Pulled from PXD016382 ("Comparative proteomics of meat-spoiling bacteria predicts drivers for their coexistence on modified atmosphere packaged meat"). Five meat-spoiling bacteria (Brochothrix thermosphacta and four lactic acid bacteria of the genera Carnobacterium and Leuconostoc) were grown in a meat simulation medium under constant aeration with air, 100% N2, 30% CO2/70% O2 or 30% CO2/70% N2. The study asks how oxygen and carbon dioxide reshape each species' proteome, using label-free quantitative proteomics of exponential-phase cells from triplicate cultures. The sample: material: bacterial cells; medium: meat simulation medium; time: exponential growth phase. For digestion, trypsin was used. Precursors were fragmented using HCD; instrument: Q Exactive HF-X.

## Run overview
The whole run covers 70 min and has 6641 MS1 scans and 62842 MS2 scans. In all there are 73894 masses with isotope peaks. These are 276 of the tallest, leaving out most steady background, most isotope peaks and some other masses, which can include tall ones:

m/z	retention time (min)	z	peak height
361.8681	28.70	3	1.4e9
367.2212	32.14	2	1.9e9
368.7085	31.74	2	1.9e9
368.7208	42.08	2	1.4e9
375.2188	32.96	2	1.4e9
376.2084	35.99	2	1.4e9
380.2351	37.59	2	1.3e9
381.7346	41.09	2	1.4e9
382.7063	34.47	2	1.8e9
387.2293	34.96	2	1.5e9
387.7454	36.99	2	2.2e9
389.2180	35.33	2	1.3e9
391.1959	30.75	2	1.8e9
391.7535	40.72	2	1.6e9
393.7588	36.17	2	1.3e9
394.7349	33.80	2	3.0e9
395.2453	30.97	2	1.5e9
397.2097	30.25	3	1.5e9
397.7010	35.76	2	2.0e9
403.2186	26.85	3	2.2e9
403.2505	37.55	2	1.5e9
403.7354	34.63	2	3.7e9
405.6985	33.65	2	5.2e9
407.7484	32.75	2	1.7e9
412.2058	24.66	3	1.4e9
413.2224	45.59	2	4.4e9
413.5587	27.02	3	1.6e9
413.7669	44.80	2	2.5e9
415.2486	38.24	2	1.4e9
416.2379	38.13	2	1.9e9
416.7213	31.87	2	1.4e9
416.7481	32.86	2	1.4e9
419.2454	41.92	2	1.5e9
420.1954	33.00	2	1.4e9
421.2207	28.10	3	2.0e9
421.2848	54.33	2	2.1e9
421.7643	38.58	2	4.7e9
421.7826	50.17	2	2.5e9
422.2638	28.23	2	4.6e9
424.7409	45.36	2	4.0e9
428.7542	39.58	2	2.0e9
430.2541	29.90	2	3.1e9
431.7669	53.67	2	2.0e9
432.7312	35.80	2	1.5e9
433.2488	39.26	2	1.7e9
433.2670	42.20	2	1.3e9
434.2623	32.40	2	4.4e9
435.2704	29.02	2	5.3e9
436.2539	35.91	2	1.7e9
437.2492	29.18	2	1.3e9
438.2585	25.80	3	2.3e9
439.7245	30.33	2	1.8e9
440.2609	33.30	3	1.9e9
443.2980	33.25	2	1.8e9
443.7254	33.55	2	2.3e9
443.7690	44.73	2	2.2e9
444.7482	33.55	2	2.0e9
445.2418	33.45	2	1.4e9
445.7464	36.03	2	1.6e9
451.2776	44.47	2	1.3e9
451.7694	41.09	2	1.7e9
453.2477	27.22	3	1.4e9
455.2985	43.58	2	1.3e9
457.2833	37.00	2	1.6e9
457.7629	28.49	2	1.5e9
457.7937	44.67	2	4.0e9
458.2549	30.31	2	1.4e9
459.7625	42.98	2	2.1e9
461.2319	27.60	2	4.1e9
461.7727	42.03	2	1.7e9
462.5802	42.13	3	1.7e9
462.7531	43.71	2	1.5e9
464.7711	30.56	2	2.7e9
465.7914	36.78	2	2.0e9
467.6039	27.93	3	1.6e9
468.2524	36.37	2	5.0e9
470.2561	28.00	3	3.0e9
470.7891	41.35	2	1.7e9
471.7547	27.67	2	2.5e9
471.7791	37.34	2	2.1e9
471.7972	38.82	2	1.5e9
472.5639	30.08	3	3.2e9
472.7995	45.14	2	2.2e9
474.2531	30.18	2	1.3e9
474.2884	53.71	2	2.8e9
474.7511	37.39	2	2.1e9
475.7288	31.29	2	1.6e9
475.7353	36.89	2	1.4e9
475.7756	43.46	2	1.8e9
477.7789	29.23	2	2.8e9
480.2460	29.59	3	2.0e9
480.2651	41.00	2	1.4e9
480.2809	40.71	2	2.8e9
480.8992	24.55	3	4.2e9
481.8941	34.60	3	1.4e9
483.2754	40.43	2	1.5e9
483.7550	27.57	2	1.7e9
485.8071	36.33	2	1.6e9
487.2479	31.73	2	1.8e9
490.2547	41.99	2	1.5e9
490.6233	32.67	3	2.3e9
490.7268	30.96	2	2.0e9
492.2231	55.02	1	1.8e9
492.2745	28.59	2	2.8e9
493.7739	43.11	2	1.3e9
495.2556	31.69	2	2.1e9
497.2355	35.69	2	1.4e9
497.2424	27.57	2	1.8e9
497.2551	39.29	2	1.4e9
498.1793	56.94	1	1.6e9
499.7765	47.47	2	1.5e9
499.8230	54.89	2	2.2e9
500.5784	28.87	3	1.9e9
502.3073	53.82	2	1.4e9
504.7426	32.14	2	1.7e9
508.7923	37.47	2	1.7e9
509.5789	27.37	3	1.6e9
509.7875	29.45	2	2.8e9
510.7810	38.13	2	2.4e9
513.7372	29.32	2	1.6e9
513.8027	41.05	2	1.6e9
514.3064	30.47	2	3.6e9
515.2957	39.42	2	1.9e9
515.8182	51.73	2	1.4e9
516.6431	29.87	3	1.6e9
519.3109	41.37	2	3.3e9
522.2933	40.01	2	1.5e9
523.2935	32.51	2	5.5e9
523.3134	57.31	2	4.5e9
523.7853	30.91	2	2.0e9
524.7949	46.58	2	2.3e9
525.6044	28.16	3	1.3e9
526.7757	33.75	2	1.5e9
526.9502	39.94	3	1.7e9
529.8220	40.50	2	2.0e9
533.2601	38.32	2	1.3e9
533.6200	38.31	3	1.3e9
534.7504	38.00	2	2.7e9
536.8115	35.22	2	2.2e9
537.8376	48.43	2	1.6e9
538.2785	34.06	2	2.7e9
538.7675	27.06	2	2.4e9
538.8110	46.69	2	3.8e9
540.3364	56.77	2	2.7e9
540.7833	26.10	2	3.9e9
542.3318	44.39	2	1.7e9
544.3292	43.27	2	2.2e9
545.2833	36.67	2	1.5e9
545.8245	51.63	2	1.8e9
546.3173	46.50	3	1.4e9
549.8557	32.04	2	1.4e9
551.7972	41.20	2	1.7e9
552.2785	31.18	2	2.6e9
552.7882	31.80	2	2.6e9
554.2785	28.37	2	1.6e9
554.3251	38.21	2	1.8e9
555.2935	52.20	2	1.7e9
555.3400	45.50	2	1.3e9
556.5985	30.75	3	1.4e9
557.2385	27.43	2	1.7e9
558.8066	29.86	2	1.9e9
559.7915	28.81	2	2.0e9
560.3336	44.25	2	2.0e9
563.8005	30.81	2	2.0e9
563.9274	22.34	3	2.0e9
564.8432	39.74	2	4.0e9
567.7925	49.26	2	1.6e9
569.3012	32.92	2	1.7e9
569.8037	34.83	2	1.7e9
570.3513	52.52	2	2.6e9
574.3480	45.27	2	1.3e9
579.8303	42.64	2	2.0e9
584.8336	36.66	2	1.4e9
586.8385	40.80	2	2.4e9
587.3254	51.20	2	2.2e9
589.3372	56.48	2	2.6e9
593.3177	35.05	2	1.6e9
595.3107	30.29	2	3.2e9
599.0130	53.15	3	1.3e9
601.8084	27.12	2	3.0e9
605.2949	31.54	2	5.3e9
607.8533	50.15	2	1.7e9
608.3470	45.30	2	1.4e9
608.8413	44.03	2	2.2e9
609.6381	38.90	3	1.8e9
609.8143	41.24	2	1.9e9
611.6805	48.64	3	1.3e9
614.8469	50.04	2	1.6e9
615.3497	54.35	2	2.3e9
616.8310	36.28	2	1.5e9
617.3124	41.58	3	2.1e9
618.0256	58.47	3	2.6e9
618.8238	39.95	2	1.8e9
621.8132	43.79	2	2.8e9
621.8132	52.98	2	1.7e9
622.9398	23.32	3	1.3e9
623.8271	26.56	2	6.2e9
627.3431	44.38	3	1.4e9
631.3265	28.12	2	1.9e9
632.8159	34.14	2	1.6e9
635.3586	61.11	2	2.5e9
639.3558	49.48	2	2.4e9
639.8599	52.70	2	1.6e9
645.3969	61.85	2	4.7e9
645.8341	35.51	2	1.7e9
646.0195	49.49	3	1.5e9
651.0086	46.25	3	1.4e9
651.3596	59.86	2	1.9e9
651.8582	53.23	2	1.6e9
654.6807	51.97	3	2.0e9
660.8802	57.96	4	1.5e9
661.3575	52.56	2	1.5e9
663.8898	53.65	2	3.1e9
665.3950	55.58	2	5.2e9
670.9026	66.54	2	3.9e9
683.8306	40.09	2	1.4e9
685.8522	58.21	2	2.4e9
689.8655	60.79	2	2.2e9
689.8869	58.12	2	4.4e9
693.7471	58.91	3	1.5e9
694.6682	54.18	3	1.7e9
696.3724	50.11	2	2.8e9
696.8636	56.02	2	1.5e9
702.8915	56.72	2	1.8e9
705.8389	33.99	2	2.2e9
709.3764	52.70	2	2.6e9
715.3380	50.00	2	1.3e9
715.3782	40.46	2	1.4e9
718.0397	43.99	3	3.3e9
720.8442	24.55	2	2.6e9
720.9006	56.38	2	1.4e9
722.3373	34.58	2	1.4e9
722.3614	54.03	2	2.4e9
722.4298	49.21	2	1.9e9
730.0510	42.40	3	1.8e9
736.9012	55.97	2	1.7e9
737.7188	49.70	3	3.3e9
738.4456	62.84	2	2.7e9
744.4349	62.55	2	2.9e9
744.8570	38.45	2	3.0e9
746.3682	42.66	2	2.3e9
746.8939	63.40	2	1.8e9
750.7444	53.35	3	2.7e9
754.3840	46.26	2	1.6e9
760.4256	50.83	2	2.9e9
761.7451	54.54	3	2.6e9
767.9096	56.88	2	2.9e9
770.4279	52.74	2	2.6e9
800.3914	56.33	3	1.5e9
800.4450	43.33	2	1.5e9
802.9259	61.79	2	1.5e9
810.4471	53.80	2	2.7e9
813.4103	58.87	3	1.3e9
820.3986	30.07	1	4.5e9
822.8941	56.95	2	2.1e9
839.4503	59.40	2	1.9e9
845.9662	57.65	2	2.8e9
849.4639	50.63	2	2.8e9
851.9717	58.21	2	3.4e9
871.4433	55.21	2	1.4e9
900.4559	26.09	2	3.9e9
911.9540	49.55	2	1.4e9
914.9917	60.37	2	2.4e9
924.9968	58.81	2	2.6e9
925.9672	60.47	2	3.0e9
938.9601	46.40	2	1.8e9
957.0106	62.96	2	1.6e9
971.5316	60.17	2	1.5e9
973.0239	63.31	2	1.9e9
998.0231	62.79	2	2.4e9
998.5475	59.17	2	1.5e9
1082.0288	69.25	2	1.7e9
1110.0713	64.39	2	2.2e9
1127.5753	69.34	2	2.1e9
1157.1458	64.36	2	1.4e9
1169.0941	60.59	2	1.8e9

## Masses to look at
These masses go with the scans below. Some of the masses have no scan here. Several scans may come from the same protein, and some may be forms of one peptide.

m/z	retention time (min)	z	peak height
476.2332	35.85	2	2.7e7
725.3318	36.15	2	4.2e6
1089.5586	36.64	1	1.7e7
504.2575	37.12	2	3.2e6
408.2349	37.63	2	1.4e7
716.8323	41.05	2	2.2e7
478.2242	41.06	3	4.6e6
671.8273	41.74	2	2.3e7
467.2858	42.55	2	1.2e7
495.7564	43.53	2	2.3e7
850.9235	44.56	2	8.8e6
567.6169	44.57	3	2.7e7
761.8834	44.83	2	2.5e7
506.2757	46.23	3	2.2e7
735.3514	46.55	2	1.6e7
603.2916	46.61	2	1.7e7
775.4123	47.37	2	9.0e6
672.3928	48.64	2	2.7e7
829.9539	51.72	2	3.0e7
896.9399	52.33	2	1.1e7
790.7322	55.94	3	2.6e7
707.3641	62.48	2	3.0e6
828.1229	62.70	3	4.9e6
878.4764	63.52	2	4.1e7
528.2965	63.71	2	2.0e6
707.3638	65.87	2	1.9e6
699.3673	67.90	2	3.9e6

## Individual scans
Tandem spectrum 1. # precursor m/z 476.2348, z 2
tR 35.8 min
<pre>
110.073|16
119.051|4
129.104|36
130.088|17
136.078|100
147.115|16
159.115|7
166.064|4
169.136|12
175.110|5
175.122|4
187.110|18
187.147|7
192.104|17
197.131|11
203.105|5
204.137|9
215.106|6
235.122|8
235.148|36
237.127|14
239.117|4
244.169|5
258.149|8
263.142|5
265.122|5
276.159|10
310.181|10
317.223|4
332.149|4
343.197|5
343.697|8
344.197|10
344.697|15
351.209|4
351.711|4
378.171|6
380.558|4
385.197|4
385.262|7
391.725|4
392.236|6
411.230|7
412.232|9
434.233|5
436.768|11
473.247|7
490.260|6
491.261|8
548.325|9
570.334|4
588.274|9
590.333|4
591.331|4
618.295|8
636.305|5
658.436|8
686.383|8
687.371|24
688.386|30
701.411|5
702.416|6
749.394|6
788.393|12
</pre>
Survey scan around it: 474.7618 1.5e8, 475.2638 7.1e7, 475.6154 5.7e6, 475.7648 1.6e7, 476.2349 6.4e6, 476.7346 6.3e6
Putative peptide: YTVDYYK, 99%
Source protein: Pyruvate carboxylase (RAK27_16805, A0AAW9K6R5)
Interpreted peaks: y1-H2O (129.104), y1-NH3 (130.088), imm Y (136.078), y1 (147.115), a2 (237.127), b2 (265.122), y2 (310.181), internal-VDY (378.171), y3 (473.247), y4 (588.274), y6 (788.393)

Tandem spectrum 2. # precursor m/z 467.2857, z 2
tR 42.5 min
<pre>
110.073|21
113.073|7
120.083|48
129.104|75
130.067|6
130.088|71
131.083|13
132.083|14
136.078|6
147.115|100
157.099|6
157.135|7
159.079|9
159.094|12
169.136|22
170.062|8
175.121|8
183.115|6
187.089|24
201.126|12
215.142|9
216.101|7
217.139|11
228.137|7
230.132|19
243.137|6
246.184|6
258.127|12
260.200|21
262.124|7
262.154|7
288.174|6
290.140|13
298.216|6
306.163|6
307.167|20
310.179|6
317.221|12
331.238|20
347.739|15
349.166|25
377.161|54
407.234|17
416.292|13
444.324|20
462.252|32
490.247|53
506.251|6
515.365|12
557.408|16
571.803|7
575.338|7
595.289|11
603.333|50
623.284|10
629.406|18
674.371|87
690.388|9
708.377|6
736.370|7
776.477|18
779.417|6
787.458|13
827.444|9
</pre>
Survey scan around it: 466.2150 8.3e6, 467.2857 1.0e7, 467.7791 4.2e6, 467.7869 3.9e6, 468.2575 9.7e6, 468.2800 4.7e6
Putative peptide: [Gln->pyro-Glu]-QGAHIIALK, 99%
Source protein: Pyruvate carboxylase (RAK27_16805, A0AAW9K6R5)
Interpreted peaks: imm H (110.073), y1-H2O (129.104), y1-NH3 (130.088), y1 (147.115), y2 (260.200), internal-IIA (298.216), y3 (331.238), y6^2 (347.739), a4 (349.166), b4 (377.161), y4 (444.324), a5 (462.252), b5 (490.247), y5 (557.408), a6 (575.338), b6 (603.333), b7 (674.371), b8 (787.458)
Probable co-eluting peptide: GTFNVVAVK (2+), giving b2 (159.079), y2 (246.184), y3 (317.221), y4 (416.292), y5 (515.365), y6 (629.406), y7 (776.477)

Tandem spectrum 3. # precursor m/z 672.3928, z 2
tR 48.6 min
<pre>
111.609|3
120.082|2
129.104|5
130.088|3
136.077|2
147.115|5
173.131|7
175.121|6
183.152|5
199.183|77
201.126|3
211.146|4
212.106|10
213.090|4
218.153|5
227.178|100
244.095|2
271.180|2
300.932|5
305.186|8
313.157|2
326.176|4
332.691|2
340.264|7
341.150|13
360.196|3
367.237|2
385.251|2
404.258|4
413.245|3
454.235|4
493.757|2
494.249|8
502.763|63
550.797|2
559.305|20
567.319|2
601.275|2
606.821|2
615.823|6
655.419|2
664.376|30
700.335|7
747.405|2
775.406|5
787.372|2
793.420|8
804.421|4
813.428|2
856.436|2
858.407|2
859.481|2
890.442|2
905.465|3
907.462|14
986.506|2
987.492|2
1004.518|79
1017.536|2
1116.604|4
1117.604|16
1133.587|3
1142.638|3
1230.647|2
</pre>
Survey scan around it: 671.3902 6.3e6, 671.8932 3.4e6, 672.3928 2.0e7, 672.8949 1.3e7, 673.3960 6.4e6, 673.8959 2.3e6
Putative peptide: LILPNEPYVSAK, 99%
Source protein: a variant or close relative of Pyruvate carboxylase (RAK27_16805, A0AAW9K6R5)
Interpreted peaks: y1-H2O (129.104), y1-NH3 (130.088), imm Y (136.077), y1 (147.115), a2 (199.183), y2-NH3 (201.126), internal-PN (212.106), y2 (218.153), b2 (227.178), internal-NE (244.095), y3 (305.186), y6^2 (332.691), b3 (340.264), internal-PNE (341.150), internal-PYV (360.196), y4 (404.258), y8^2 (454.235), y9-H2O^2 (493.757), y9-NH3^2 (494.249), y9^2 (502.763), y10-NH3^2 (550.797), y10^2 (559.305), y5 (567.319), y6 (664.376), internal-PNEPYV (700.335), y7-H2O (775.406), y7 (793.420), y8-NH3 (890.442), y8 (907.462), y9-H2O (986.506), y9-NH3 (987.492), y9 (1004.518), y10 (1117.604)
Probable co-eluting peptide: IPDLTGLSEAEAK (2+), giving b2 (211.146), b3 (326.176), y8 (804.421), y9 (905.465), y11 (1133.587)

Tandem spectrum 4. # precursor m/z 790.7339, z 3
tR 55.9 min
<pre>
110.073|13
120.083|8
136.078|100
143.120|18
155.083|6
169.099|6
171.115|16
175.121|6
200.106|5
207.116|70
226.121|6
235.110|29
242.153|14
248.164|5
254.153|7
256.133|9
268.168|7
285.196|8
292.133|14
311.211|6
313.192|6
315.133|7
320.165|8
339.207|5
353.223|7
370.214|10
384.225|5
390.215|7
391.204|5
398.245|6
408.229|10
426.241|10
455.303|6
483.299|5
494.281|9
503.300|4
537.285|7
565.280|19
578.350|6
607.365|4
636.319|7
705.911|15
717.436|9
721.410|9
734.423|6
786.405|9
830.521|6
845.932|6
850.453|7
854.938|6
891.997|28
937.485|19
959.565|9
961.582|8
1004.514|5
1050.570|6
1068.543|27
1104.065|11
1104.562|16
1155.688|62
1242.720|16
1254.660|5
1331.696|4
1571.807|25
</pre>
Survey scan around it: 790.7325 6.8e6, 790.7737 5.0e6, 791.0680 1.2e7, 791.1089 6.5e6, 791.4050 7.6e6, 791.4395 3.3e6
Putative peptide: YAGADAIHPGYGFLSENLTFAR, 99%
Source protein: Pyruvate carboxylase (RAK27_16805, A0AAW9K6R5)
Interpreted peaks: imm H (110.073), imm F (120.083), imm Y (136.078), internal-PG (155.083), y1 (175.121), internal-AGA (200.106), a2 (207.116), b2 (235.110), b3 (292.133), internal-AGAD (315.133), internal-TFA (320.165), y4 (494.281), y5 (607.365), y6 (721.410), y14^2 (786.405), y15-H2O^2 (845.932), y7 (850.453), y15^2 (854.938), y8 (937.485), y18^2 (1004.514), y9 (1050.570), y20^2 (1068.543), y21^2 (1104.065), y21^2+i (1104.562), y11 (1254.660), y14 (1571.807)
Probable co-eluting peptide: LGPASPVEITLLSQR (2+), giving b2 (171.115), b3 (268.168), b4 (339.207), y3 (390.215), b5 (426.241), y4 (503.300), y6 (717.436), y7 (830.521), y8 (959.565), y10 (1155.688), y11 (1242.720)

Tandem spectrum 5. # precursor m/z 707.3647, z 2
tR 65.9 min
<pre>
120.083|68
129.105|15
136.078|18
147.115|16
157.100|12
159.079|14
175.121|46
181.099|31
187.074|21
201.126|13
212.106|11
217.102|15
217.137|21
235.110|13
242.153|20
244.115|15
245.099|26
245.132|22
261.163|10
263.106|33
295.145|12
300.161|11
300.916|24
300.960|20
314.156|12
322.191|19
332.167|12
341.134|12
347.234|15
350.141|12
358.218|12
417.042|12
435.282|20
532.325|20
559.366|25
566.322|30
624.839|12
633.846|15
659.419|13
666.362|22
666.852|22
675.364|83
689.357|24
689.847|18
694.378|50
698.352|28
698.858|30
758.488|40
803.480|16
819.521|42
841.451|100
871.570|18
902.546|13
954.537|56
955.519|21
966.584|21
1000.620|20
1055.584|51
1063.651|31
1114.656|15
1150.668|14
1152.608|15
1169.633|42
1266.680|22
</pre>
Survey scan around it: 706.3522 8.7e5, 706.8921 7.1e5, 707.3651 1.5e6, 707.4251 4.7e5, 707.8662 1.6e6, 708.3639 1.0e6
Putative peptide: M[Oxidation]PNTLFQMLFR, 99%
Source protein: Pyruvate carboxylase (RAK27_16805, A0AAW9K6R5)
Interpreted peaks: imm F (120.083), y1 (175.121), b2-CH4SO (181.099), a2 (217.102), b2 (245.099), b3-CH4SO (295.145), y2 (322.191), b3-H2O (341.134), y3 (435.282), y4 (566.322), y10-H2O^2 (624.839), y10^2 (633.846), precursor-CH4SO^2 (675.364), y5 (694.378), precursor-NH3^2 (698.858), y6 (841.451), y7 (954.537), y8 (1055.584), y9-NH3 (1152.608), y9 (1169.633), y10 (1266.680)

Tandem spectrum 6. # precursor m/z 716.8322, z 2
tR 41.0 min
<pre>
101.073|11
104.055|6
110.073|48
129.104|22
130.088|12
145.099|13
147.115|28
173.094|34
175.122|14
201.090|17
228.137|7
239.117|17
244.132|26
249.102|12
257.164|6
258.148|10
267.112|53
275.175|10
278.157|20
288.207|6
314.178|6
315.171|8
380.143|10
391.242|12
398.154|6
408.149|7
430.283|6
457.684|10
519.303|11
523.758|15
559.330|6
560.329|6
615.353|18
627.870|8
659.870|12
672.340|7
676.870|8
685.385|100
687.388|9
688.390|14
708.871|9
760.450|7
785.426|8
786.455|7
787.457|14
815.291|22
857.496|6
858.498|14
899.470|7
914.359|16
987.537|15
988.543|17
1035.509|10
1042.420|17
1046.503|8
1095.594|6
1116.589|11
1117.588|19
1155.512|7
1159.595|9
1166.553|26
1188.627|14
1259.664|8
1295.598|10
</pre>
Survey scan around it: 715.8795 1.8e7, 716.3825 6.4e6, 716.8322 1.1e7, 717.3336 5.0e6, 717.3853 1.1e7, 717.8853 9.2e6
Putative peptide: HEMC[Carbamidomethyl]DAAVQLMK, 99%
Source protein: Pyruvate carboxylase (RAK27_16805, A0AAW9K6R5)
Interpreted peaks: imm Q (101.073), imm M (104.055), imm H (110.073), y1-H2O (129.104), y1-NH3 (130.088), y1 (147.115), a2 (239.117), b2-H2O (249.102), b2 (267.112), y2 (278.157), b3-H2O (380.143), y3 (391.242), b3 (398.154), b7^2 (408.149), b8^2 (457.684), y4 (519.303), y7 (760.450), b7 (815.291), b8 (914.359), y9 (1035.509), b9 (1042.420), b10 (1155.512), y10 (1166.553), y11 (1295.598)
Probable co-eluting peptide: TAAAEEAVQEAAIR (2+), giving b2 (173.094), y1 (175.122), b3 (244.132), y2 (288.207), b4 (315.171), y4 (430.283), y5 (559.330), y6 (687.388), y7 (786.455), y8 (857.496)

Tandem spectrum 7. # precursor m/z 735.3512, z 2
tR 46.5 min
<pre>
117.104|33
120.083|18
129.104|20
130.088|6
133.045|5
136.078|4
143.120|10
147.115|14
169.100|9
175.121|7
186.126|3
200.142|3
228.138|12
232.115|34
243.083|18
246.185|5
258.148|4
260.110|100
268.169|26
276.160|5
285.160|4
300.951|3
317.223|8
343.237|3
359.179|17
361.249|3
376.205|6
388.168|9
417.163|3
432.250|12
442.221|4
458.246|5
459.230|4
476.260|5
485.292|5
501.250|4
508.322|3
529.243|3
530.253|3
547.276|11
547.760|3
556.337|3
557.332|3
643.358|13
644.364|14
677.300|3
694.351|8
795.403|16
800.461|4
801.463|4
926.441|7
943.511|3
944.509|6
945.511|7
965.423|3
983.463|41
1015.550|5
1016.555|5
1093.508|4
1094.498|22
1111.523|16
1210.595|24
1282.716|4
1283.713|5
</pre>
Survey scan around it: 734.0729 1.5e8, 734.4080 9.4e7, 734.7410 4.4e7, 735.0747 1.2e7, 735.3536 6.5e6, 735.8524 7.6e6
Putative peptide: VC[Carbamidomethyl]VQGMTFDDAVK, 99%
Source protein: Pyruvate carboxylase (RAK27_16805, A0AAW9K6R5)
Interpreted peaks: imm F (120.083), y1-H2O (129.104), y1-NH3 (130.088), imm C(cam) (133.045), y1 (147.115), internal-VQ-CO (200.142), internal-VQ (228.138), a2 (232.115), y2 (246.185), b2 (260.110), internal-VQG (285.160), y3 (317.223), b3 (359.179), internal-C[Carbamidomethyl]VQ (388.168), y4 (432.250), y5-NH3 (530.253), y5 (547.276), y12-NH3^2 (677.300), y6 (694.351), y7 (795.403), y8 (926.441), y9 (983.463), y10-H2O (1093.508), y10-NH3 (1094.498), y10 (1111.523), y11 (1210.595)

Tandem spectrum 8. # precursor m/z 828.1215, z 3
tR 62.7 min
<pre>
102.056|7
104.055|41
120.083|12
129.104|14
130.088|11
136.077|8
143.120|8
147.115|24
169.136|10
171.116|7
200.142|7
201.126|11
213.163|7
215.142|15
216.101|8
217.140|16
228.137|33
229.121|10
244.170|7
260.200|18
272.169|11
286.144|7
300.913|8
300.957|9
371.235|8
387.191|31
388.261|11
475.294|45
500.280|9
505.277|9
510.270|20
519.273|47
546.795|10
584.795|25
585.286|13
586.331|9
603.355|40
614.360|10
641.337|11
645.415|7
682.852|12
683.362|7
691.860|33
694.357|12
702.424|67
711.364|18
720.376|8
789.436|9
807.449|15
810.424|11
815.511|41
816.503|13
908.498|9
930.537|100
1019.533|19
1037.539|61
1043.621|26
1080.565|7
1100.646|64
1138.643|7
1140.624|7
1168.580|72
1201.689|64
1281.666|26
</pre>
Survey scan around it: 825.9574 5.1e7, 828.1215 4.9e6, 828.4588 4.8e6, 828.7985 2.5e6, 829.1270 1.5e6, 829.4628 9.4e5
Putative peptide: VQVEHTITEMITGIDIVQSQIK, 99%
Source protein: Pyruvate carboxylase (RAK27_16805, A0AAW9K6R5)
Interpreted peaks: imm E (102.056), imm M (104.055), y1-H2O (129.104), y1-NH3 (130.088), internal-GI-CO (143.120), y1 (147.115), internal-GI (171.116), a2 (200.142), internal-VE-CO (201.126), internal-IV (213.163), internal-TI (215.142), internal-QS (216.101), b2 (228.137), internal-VE (229.121), y2 (260.200), internal-GID (286.144), y3-NH3 (371.235), internal-TGID (387.191), y3 (388.261), y4 (475.294), b9-H2O^2 (510.270), b9^2 (519.273), b10^2 (584.795), y5-NH3 (586.331), y5 (603.355), b11^2 (641.337), b12-H2O^2 (682.852), b12^2 (691.860), b6 (694.357), y6 (702.424), b13-H2O^2 (711.364), b13^2 (720.376), b7-H2O (789.436), b7 (807.449), y7 (815.511), b8 (908.498), y8 (930.537), b9-H2O (1019.533), b9 (1037.539), y9 (1043.621), y10 (1100.646), b10 (1168.580), y11 (1201.689), b11 (1281.666)

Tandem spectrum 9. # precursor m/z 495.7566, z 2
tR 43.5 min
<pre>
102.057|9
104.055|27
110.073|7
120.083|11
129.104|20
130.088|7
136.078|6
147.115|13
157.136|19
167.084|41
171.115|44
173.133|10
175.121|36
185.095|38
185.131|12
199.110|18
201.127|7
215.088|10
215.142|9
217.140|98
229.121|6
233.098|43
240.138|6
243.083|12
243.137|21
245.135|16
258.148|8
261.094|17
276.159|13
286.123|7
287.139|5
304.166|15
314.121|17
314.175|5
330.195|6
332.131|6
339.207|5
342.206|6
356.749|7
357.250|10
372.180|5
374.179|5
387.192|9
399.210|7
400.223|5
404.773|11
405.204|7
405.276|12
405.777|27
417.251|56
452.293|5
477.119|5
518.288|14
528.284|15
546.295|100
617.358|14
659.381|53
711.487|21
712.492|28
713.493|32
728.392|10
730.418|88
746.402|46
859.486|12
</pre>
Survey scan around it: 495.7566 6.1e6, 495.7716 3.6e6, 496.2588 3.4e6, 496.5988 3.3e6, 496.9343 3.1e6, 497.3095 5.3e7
Putative peptide: EMALELER, 99%
Source protein: Pyruvate carboxylase (RAK27_16805, A0AAW9K6R5)
Interpreted peaks: a1 (102.057), imm M (104.055), internal-AL-CO (157.136), y1 (175.121), internal-AL (185.131), internal-LE-CO (215.142), a2 (233.098), b2-H2O (243.083), internal-LE (243.137), b2 (261.094), y2-NH3 (287.139), y2 (304.166), b3-H2O (314.121), internal-ALE (314.175), y5^2 (330.195), b3 (332.131), internal-ELE (372.180), y3-NH3 (400.223), y3 (417.251), y4-H2O (528.284), y4 (546.295), y5 (659.381), y6 (730.418)
Probable co-eluting peptide: MIEVLEEK (2+), giving y1 (147.115), b2 (245.135), y2 (276.159), b3 (374.179), y3 (405.204), y4 (518.288), y5 (617.358), y6 (746.402), y7 (859.486)

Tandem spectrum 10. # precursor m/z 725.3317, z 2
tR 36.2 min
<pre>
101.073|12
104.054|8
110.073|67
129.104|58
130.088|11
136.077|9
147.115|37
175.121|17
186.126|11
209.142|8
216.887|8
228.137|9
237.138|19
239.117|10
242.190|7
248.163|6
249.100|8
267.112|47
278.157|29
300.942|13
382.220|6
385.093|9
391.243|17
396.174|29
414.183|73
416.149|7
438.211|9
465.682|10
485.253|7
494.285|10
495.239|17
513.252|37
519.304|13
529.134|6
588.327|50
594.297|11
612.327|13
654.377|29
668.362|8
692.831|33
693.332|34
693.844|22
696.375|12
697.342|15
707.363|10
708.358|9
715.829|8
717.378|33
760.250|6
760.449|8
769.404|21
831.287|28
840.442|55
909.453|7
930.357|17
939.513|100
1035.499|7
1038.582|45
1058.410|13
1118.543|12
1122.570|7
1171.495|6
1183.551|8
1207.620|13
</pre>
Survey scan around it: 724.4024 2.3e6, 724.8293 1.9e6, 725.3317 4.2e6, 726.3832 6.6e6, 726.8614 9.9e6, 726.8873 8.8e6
Putative peptide: HEM[Oxidation]C[Carbamidomethyl]DAAVQLMK with an M+1 precursor, 99%
Source protein: Pyruvate carboxylase (RAK27_16805, A0AAW9K6R5)
Interpreted peaks: imm Q (101.073), imm M (104.054), imm H (110.073), y1-H2O (129.104), y1-NH3 (130.088), y1 (147.115), a2 (239.117), b2-H2O (249.100), b2 (267.112), y2 (278.157), y3 (391.243), b7^2 (416.149), b8^2 (465.682), y4 (519.304), precursor-CH4SO^2 (692.831), precursor-CH4SO^2+i (693.332), precursor-H2O^2 (715.829), b6 (760.250), y7 (760.449), b7 (831.287), b8 (930.357), b9 (1058.410), y10-CH4SO (1118.543), b10 (1171.495)

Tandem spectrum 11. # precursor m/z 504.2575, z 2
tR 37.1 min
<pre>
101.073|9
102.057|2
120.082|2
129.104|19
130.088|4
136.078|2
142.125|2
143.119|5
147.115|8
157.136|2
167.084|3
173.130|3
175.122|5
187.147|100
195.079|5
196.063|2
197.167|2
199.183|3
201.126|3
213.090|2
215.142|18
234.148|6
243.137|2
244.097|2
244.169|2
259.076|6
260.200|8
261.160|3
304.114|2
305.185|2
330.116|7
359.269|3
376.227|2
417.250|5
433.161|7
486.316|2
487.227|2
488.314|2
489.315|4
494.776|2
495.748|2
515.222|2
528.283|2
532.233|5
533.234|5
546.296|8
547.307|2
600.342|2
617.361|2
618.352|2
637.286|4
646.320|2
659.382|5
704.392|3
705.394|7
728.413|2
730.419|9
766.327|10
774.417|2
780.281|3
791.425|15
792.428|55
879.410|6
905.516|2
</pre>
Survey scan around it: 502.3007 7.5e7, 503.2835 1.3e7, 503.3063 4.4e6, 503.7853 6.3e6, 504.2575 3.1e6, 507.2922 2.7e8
Putative peptide: EM[Oxidation]ALELER with an M+1 precursor, 90%
Source protein: Pyruvate carboxylase (RAK27_16805, A0AAW9K6R5)
Interpreted peaks: a1 (102.057), y1 (175.122), b2-CH4SO (213.090), b2-H2O (259.076), b3-H2O (330.116), y3 (417.250), y4-H2O (528.283), y4 (546.296), y5 (659.382), y6 (730.419)

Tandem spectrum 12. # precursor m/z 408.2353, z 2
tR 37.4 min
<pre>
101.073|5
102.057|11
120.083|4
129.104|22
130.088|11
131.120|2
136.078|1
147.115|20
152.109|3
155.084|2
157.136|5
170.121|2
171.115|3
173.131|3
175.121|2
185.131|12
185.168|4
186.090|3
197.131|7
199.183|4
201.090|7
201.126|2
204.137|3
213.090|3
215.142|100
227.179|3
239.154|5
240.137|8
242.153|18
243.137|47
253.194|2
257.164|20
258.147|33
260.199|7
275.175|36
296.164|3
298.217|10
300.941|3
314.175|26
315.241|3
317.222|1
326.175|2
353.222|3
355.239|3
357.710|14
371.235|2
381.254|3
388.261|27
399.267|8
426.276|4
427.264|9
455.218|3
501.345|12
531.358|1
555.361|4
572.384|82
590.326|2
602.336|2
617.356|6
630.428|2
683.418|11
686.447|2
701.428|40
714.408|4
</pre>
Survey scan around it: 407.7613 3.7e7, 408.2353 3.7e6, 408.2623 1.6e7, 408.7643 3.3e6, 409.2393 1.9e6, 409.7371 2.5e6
Putative peptide: TPDIEIK, 90%
Source protein: Pyruvate carboxylase (RAK27_16805, A0AAW9K6R5)
Interpreted peaks: imm E (102.057), y1-H2O (129.104), y1-NH3 (130.088), y1 (147.115), a2 (171.115), y2 (260.199), y6^2 (357.710), y3-H2O (371.235), y5 (617.356), y6 (714.408)

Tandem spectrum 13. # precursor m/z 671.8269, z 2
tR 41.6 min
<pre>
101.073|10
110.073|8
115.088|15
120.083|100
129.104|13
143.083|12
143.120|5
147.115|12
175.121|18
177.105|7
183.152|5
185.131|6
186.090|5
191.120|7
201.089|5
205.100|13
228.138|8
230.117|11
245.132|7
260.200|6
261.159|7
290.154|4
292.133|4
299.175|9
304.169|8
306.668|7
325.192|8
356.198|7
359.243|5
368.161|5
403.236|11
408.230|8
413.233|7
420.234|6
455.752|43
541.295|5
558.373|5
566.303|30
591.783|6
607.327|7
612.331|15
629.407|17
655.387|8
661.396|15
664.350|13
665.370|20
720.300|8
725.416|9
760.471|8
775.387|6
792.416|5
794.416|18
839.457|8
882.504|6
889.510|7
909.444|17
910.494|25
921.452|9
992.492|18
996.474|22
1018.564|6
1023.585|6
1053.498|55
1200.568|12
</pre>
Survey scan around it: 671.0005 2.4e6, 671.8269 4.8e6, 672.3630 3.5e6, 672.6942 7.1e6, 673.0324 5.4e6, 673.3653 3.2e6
Putative peptide: AAFGSDEVYVER, 99%
Source protein: Pyruvate carboxylase (RAK27_16805, A0AAW9K6R5)
Interpreted peaks: a2 (115.088), imm F (120.083), b2 (143.083), y1 (175.121), internal-FG-CO (177.105), internal-FG (205.100), b3 (290.154), internal-FGS (292.133), y2 (304.169), y3 (403.236), y4 (566.303), y10-H2O^2 (591.783), y5 (665.370), y6 (794.416), y7 (909.444), y8 (996.474), y9 (1053.498), y10 (1200.568)

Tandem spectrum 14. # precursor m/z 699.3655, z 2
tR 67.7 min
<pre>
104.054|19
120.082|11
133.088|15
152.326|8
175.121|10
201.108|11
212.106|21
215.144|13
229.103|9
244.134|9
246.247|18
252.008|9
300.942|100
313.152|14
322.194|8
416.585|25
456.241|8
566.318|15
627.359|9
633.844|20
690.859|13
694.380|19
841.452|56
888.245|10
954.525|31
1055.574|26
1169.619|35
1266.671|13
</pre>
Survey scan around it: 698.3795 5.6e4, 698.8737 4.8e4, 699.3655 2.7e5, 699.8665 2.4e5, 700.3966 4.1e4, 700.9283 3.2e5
Relative to scan 5, this peptide measures about 16.00 Da lighter. Recurring here: scan 5's y4, y5, y6, y7, y8, y9, y10 and y10^2. Shifted by that mass: scan 5's b2 to 229.103.
Putative peptide: MPNTLFQMLFR, 99%
Source protein: Pyruvate carboxylase (RAK27_16805, A0AAW9K6R5)
Interpreted peaks: imm M (104.054), imm F (120.082), y1 (175.121), a2 (201.108), internal-PN (212.106), internal-TL (215.144), b2 (229.103), internal-PNT (313.152), y2 (322.194), y4 (566.318), y10^2 (633.844), precursor-NH3^2 (690.859), y5 (694.380), y6 (841.452), y7 (954.525), y8 (1055.574), y9 (1169.619), y10 (1266.671)

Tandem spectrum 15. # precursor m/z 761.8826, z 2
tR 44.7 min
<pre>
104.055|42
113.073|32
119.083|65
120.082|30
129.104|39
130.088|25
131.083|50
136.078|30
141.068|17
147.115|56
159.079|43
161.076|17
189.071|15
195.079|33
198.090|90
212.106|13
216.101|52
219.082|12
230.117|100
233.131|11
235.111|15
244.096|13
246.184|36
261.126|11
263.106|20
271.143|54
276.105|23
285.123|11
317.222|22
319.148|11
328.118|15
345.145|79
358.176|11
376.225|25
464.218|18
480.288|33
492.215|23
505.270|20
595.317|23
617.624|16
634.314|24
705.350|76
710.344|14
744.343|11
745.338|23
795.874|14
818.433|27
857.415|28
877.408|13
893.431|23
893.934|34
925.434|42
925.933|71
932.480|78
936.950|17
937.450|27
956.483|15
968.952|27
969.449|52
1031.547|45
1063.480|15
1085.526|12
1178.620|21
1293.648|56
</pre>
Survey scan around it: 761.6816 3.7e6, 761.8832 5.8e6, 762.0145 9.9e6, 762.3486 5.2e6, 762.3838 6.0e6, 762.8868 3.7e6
Putative peptide: TQDFVNIAEETQK, 99%
Source protein: Pyruvate carboxylase (RAK27_16805, A0AAW9K6R5)
Interpreted peaks: imm F (120.082), y1-H2O (129.104), y1-NH3 (130.088), y1 (147.115), b2-H2O (212.106), b2 (230.117), b3-NH3 (328.118), b3 (345.145), y3 (376.225), a4 (464.218), b4 (492.215), y4 (505.270), y5 (634.314), y6 (705.350), y7 (818.433), y8 (932.480), y9 (1031.547), y10 (1178.620), y11 (1293.648)
Probable co-eluting peptide: ASGMSPYM[Oxidation]NDKEVFDDYAVK (3+), giving b2 (159.079), b3 (216.101), y2 (246.184), y3 (317.222), y4 (480.288), y5 (595.317), y6 (710.344), y7 (857.415), y8 (956.483), y9 (1085.526)

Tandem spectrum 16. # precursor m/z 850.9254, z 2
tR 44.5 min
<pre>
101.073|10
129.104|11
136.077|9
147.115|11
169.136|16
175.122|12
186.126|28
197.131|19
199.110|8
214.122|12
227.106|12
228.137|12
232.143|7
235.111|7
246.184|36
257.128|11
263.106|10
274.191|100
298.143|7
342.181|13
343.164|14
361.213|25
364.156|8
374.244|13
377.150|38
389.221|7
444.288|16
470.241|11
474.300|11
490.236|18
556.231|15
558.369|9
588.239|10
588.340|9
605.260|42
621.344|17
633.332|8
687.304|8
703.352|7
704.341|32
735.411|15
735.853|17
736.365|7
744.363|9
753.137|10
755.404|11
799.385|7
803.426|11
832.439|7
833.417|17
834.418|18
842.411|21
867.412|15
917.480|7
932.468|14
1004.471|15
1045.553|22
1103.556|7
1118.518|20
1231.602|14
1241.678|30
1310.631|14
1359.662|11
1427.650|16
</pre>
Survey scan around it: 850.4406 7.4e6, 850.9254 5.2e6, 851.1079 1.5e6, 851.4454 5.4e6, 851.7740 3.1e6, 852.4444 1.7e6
Putative peptide: NVQQLNHYWEDVR, 99%
Source protein: Pyruvate carboxylase (RAK27_16805, A0AAW9K6R5)
Interpreted peaks: imm Q (101.073), imm Y (136.077), y1 (175.122), a2 (186.126), b2 (214.122), internal-VQ (228.137), internal-QQ (257.128), y2 (274.191), b3 (342.181), y3 (389.221), b4 (470.241), y5 (704.341), y11-NH3^2 (735.853), y11^2 (744.363), precursor-NH3^2 (842.411), y6 (867.412), y7 (1004.471), y8 (1118.518), y9 (1231.602), y10 (1359.662), b11 (1427.650)

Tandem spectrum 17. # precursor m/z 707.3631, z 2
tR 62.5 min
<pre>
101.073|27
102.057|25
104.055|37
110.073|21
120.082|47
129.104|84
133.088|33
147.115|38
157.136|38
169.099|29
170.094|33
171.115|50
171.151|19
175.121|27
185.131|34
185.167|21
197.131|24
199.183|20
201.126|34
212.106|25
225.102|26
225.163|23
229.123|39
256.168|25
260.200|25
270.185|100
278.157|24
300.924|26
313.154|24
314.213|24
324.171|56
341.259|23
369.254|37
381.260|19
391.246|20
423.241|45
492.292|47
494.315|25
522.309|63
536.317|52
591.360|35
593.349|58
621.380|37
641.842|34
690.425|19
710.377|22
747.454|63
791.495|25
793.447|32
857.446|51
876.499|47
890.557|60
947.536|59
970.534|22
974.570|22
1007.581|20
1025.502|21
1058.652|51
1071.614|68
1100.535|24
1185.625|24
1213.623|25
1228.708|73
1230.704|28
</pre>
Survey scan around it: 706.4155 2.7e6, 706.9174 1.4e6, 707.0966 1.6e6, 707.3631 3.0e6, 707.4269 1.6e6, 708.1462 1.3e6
Against scan 14, the neutral mass is about 16.00 Da heavier. Recurring here: that scan's y1. Moved by the same mass, divided by the ion's charge: scan 14's y5 to 710.377, y6 to 857.446, y7 to 970.534, y9 to 1185.625, y10^2 to 641.842.
Putative peptide: MPNTLFQM[Oxidation]LFR, 90%
Source protein: Pyruvate carboxylase (RAK27_16805, A0AAW9K6R5)
Interpreted peaks: imm Q (101.073), imm M (104.055), imm F (120.082), y1 (175.121), y10^2 (641.842), y5 (710.377), y6-CH4SO (793.447), y6 (857.446), y7 (970.534), y8-CH4SO (1007.581), y9 (1185.625)

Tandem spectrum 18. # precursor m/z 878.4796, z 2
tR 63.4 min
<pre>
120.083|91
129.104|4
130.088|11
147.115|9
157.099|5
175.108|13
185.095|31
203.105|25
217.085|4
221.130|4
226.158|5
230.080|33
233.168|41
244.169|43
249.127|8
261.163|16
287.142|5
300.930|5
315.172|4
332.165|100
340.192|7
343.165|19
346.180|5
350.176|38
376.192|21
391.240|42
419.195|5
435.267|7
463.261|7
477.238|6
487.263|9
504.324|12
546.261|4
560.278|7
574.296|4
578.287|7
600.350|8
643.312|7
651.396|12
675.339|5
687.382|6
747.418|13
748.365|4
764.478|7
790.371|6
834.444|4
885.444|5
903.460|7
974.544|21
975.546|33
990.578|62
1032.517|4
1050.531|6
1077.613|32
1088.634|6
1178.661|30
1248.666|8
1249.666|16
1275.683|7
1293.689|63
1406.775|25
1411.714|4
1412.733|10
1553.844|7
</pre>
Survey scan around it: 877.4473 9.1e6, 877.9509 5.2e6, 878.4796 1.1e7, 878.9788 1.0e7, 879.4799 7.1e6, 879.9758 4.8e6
Putative peptide: TTFIDTSPELFIFPK, 99%
Source protein: Pyruvate carboxylase (RAK27_16805, A0AAW9K6R5)
Interpreted peaks: imm F (120.083), y1-H2O (129.104), y1-NH3 (130.088), y1 (147.115), a2 (175.108), b2-H2O (185.095), b2 (203.105), internal-DT (217.085), internal-TF-CO (221.130), y2-H2O (226.158), internal-FI-CO (233.168), y2 (244.169), internal-TF (249.127), internal-FI (261.163), b3-H2O (332.165), internal-PEL (340.192), b3 (350.176), internal-FID (376.192), y3 (391.240), a4 (435.267), b4 (463.261), internal-TFID (477.238), internal-PELF (487.263), y4 (504.324), b5-H2O (560.278), b5 (578.287), internal-PELFI (600.350), y5 (651.396), internal-PELFIF (747.418), b7-H2O (748.365), y6 (764.478), y8 (990.578), y9 (1077.613), y10 (1178.661), y11-H2O (1275.683), y11 (1293.689), y12 (1406.775), y13 (1553.844)

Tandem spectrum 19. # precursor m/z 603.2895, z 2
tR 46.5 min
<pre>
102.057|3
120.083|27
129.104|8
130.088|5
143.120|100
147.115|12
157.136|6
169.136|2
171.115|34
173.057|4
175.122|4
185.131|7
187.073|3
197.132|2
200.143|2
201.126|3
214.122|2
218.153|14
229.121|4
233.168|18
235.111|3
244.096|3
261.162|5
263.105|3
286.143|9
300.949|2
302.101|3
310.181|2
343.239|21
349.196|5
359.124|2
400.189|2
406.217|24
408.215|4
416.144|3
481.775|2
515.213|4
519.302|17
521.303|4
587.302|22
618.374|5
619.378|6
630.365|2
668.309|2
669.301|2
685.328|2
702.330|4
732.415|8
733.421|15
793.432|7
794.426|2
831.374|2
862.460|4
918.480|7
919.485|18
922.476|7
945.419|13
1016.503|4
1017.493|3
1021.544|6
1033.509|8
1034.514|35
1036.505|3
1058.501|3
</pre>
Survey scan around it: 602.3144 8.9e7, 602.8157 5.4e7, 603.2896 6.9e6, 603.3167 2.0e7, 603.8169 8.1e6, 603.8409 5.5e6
Putative peptide: FLNEDPWER, 99%
Source protein: Pyruvate carboxylase (RAK27_16805, A0AAW9K6R5)
Interpreted peaks: imm E (102.057), imm F (120.083), y1 (175.122), a2 (233.168), b2 (261.162), y4 (587.302), y5 (702.330), y6 (831.374), y7 (945.419), y8 (1058.501)
Probable co-eluting peptide: GLDGENVLGMAK (2+), giving y1 (147.115), b2 (171.115), y2 (218.153), b3 (286.143), y3 (349.196), y4 (406.217), y5 (519.302), y6 (618.374), b7 (685.328), y7 (732.415), y9 (918.480), y10 (1033.509)

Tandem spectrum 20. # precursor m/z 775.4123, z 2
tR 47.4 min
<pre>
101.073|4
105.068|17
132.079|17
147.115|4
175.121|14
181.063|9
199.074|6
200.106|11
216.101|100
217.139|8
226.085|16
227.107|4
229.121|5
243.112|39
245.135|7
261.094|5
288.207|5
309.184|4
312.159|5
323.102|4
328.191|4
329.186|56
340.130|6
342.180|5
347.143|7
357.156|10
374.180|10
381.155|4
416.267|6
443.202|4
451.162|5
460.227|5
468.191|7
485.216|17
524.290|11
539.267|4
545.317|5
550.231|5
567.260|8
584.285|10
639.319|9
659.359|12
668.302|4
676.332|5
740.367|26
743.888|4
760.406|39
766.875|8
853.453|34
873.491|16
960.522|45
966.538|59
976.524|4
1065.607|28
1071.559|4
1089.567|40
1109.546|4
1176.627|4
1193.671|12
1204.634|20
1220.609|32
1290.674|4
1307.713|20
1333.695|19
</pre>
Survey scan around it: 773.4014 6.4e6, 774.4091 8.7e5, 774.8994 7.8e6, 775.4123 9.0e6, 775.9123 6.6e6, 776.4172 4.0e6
Putative peptide: NQNQVLLTDTTFR, 99%
Source protein: Pyruvate carboxylase (RAK27_16805, A0AAW9K6R5)
Interpreted peaks: imm Q (101.073), y1 (175.121), b2-NH3 (226.085), b2 (243.112), b3-NH3 (340.130), internal-NQV (342.180), b3 (357.156), b4-NH3 (468.191), b4 (485.216), y4 (524.290), b5-NH3 (567.260), b5 (584.285), y5 (639.319), y6 (740.367), y7 (853.453), y8 (966.538), y9 (1065.607), y10 (1193.671), y11-NH3 (1290.674), y11 (1307.713)
Probable co-eluting peptide: SQLMESITNEQLR (2+), giving b2 (216.101), y2 (288.207), b3 (329.186), y3 (416.267), b4 (460.227), y5 (659.359), y6 (760.406), y7 (873.491), y8 (960.522), y9 (1089.567), y10 (1220.609), y11 (1333.695)

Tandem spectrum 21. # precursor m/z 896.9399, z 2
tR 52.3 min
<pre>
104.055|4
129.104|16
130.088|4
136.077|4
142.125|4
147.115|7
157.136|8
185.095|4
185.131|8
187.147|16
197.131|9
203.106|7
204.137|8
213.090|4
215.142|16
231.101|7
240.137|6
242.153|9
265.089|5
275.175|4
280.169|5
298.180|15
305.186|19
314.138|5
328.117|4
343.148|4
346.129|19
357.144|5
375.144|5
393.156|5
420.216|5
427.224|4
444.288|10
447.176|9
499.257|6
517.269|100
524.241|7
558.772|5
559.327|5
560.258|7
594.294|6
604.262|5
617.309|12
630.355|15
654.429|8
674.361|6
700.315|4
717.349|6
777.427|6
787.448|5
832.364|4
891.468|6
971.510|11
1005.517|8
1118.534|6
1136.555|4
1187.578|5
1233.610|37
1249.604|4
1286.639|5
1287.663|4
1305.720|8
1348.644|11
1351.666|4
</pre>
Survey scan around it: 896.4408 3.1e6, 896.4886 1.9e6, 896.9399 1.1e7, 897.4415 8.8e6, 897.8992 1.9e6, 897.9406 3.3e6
Putative peptide: ITTEDPMNNFLPDTGK, 99%
Source protein: Pyruvate carboxylase (RAK27_16805, A0AAW9K6R5)
Interpreted peaks: imm M (104.055), y1-H2O (129.104), y1-NH3 (130.088), y1 (147.115), internal-DP-CO (185.095), a2 (187.147), b2-H2O (197.131), internal-TT (203.106), y2 (204.137), internal-DP (213.090), b2 (215.142), internal-TE (231.101), b3-H2O (298.180), y3 (305.186), internal-PDT (314.138), internal-TED-H2O (328.117), internal-PMN (343.148), internal-TED (346.129), y4 (420.216), b4-H2O (427.224), internal-TTED (447.176), y5-H2O (499.257), y5 (517.269), b5 (560.258), internal-PMNNF (604.262), y11^2 (617.309), y6 (630.355), internal-PMNNFL (717.349), y7 (777.427), y8 (891.468), y9 (1005.517), y10 (1136.555), y11 (1233.610), y12 (1348.644)

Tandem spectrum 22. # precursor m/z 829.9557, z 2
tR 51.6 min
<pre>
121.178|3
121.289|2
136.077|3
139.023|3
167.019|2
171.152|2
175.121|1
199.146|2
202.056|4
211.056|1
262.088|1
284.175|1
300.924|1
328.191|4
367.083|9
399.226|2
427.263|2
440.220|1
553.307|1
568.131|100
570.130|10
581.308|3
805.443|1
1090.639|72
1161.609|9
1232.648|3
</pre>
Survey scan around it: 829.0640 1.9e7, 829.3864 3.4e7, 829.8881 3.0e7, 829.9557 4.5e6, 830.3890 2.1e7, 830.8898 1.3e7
Putative peptide: VVEVAPC[Carbamidomethyl]VSISTELR, 90%
Source protein: Pyruvate carboxylase (RAK27_16805, A0AAW9K6R5)
Interpreted peaks: a2 (171.152), y1 (175.121), b2 (199.146), b3 (328.191), b4 (427.263), y10^2 (581.308), y10 (1161.609), y11 (1232.648)

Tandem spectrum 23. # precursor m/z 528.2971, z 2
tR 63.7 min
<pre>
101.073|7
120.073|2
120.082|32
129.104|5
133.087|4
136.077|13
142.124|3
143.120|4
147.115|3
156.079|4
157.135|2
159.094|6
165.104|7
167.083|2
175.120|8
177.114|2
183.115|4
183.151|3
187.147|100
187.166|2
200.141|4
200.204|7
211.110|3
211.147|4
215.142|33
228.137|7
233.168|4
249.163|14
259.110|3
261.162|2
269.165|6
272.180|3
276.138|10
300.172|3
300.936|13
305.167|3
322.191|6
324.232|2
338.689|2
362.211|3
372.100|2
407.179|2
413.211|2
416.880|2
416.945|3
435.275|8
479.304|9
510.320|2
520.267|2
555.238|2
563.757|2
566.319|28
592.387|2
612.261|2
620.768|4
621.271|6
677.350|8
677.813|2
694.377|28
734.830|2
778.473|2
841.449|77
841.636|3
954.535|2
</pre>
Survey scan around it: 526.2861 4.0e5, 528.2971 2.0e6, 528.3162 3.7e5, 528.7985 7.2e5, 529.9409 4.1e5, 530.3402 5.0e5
Relative to scan 14, the neutral mass is about 342.14 Da lighter. The peaks in common include that scan's y1, y2, y4, y5, y6 and y7.
Putative peptide: TLFQMLFR, 99%
Source protein: Pyruvate carboxylase (RAK27_16805, A0AAW9K6R5)
Interpreted peaks: imm Q (101.073), imm F (120.082), y1 (175.120), a2 (187.147), b2 (215.142), internal-LF-CO (233.168), internal-LF (261.162), internal-FQ (276.138), y2-NH3 (305.167), y2 (322.191), b3 (362.211), internal-FQM (407.179), y3 (435.275), internal-LFQM (520.267), y4 (566.319), y5-NH3 (677.350), y5 (694.377), y6 (841.449), y7 (954.535)

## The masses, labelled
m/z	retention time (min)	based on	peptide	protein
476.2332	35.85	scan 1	YTVDYYK	Pyruvate carboxylase (A0AAW9K6R5)
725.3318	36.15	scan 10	HEM[Oxidation]C[Carbamidomethyl]DAAVQLMK with an M+1 precursor	Pyruvate carboxylase (A0AAW9K6R5)
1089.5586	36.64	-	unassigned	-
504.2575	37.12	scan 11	EM[Oxidation]ALELER with an M+1 precursor	Pyruvate carboxylase (A0AAW9K6R5)
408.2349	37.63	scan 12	TPDIEIK	Pyruvate carboxylase (A0AAW9K6R5)
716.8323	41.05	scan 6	HEMC[Carbamidomethyl]DAAVQLMK	Pyruvate carboxylase (A0AAW9K6R5)
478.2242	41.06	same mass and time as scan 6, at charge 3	HEMC[Carbamidomethyl]DAAVQLMK	Pyruvate carboxylase (A0AAW9K6R5)
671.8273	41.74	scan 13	AAFGSDEVYVER	Pyruvate carboxylase (A0AAW9K6R5)
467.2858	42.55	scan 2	[Gln->pyro-Glu]-QGAHIIALK	Pyruvate carboxylase (A0AAW9K6R5)
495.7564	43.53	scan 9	EMALELER	Pyruvate carboxylase (A0AAW9K6R5)
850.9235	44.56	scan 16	NVQQLNHYWEDVR	Pyruvate carboxylase (A0AAW9K6R5)
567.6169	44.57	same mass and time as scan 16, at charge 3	NVQQLNHYWEDVR	Pyruvate carboxylase (A0AAW9K6R5)
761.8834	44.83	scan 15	TQDFVNIAEETQK	Pyruvate carboxylase (A0AAW9K6R5)
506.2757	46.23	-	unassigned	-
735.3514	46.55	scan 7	VC[Carbamidomethyl]VQGMTFDDAVK	Pyruvate carboxylase (A0AAW9K6R5)
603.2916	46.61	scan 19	FLNEDPWER	Pyruvate carboxylase (A0AAW9K6R5)
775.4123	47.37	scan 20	NQNQVLLTDTTFR	Pyruvate carboxylase (A0AAW9K6R5)
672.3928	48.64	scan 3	LILPNEPYVSAK	a variant or close relative of Pyruvate carboxylase (A0AAW9K6R5)
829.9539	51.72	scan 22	VVEVAPC[Carbamidomethyl]VSISTELR	Pyruvate carboxylase (A0AAW9K6R5)
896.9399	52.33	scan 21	ITTEDPMNNFLPDTGK	Pyruvate carboxylase (A0AAW9K6R5)
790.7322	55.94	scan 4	YAGADAIHPGYGFLSENLTFAR	Pyruvate carboxylase (A0AAW9K6R5)
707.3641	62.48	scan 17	MPNTLFQM[Oxidation]LFR	Pyruvate carboxylase (A0AAW9K6R5)
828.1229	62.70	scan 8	VQVEHTITEMITGIDIVQSQIK	Pyruvate carboxylase (A0AAW9K6R5)
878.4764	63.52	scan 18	TTFIDTSPELFIFPK	Pyruvate carboxylase (A0AAW9K6R5)
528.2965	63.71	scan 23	TLFQMLFR	Pyruvate carboxylase (A0AAW9K6R5)
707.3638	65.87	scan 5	M[Oxidation]PNTLFQMLFR	Pyruvate carboxylase (A0AAW9K6R5)
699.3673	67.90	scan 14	MPNTLFQMLFR	Pyruvate carboxylase (A0AAW9K6R5)

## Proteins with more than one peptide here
- Scans 1, 2, 3, 4, 5, 6, 7, 8, 9, 10, 11, 12, 13, 14, 15, 16, 17, 18, 19, 20, 21, 22 and 23: 19 peptides of Pyruvate carboxylase (RAK27_16805, A0AAW9K6R5) or of its close relatives.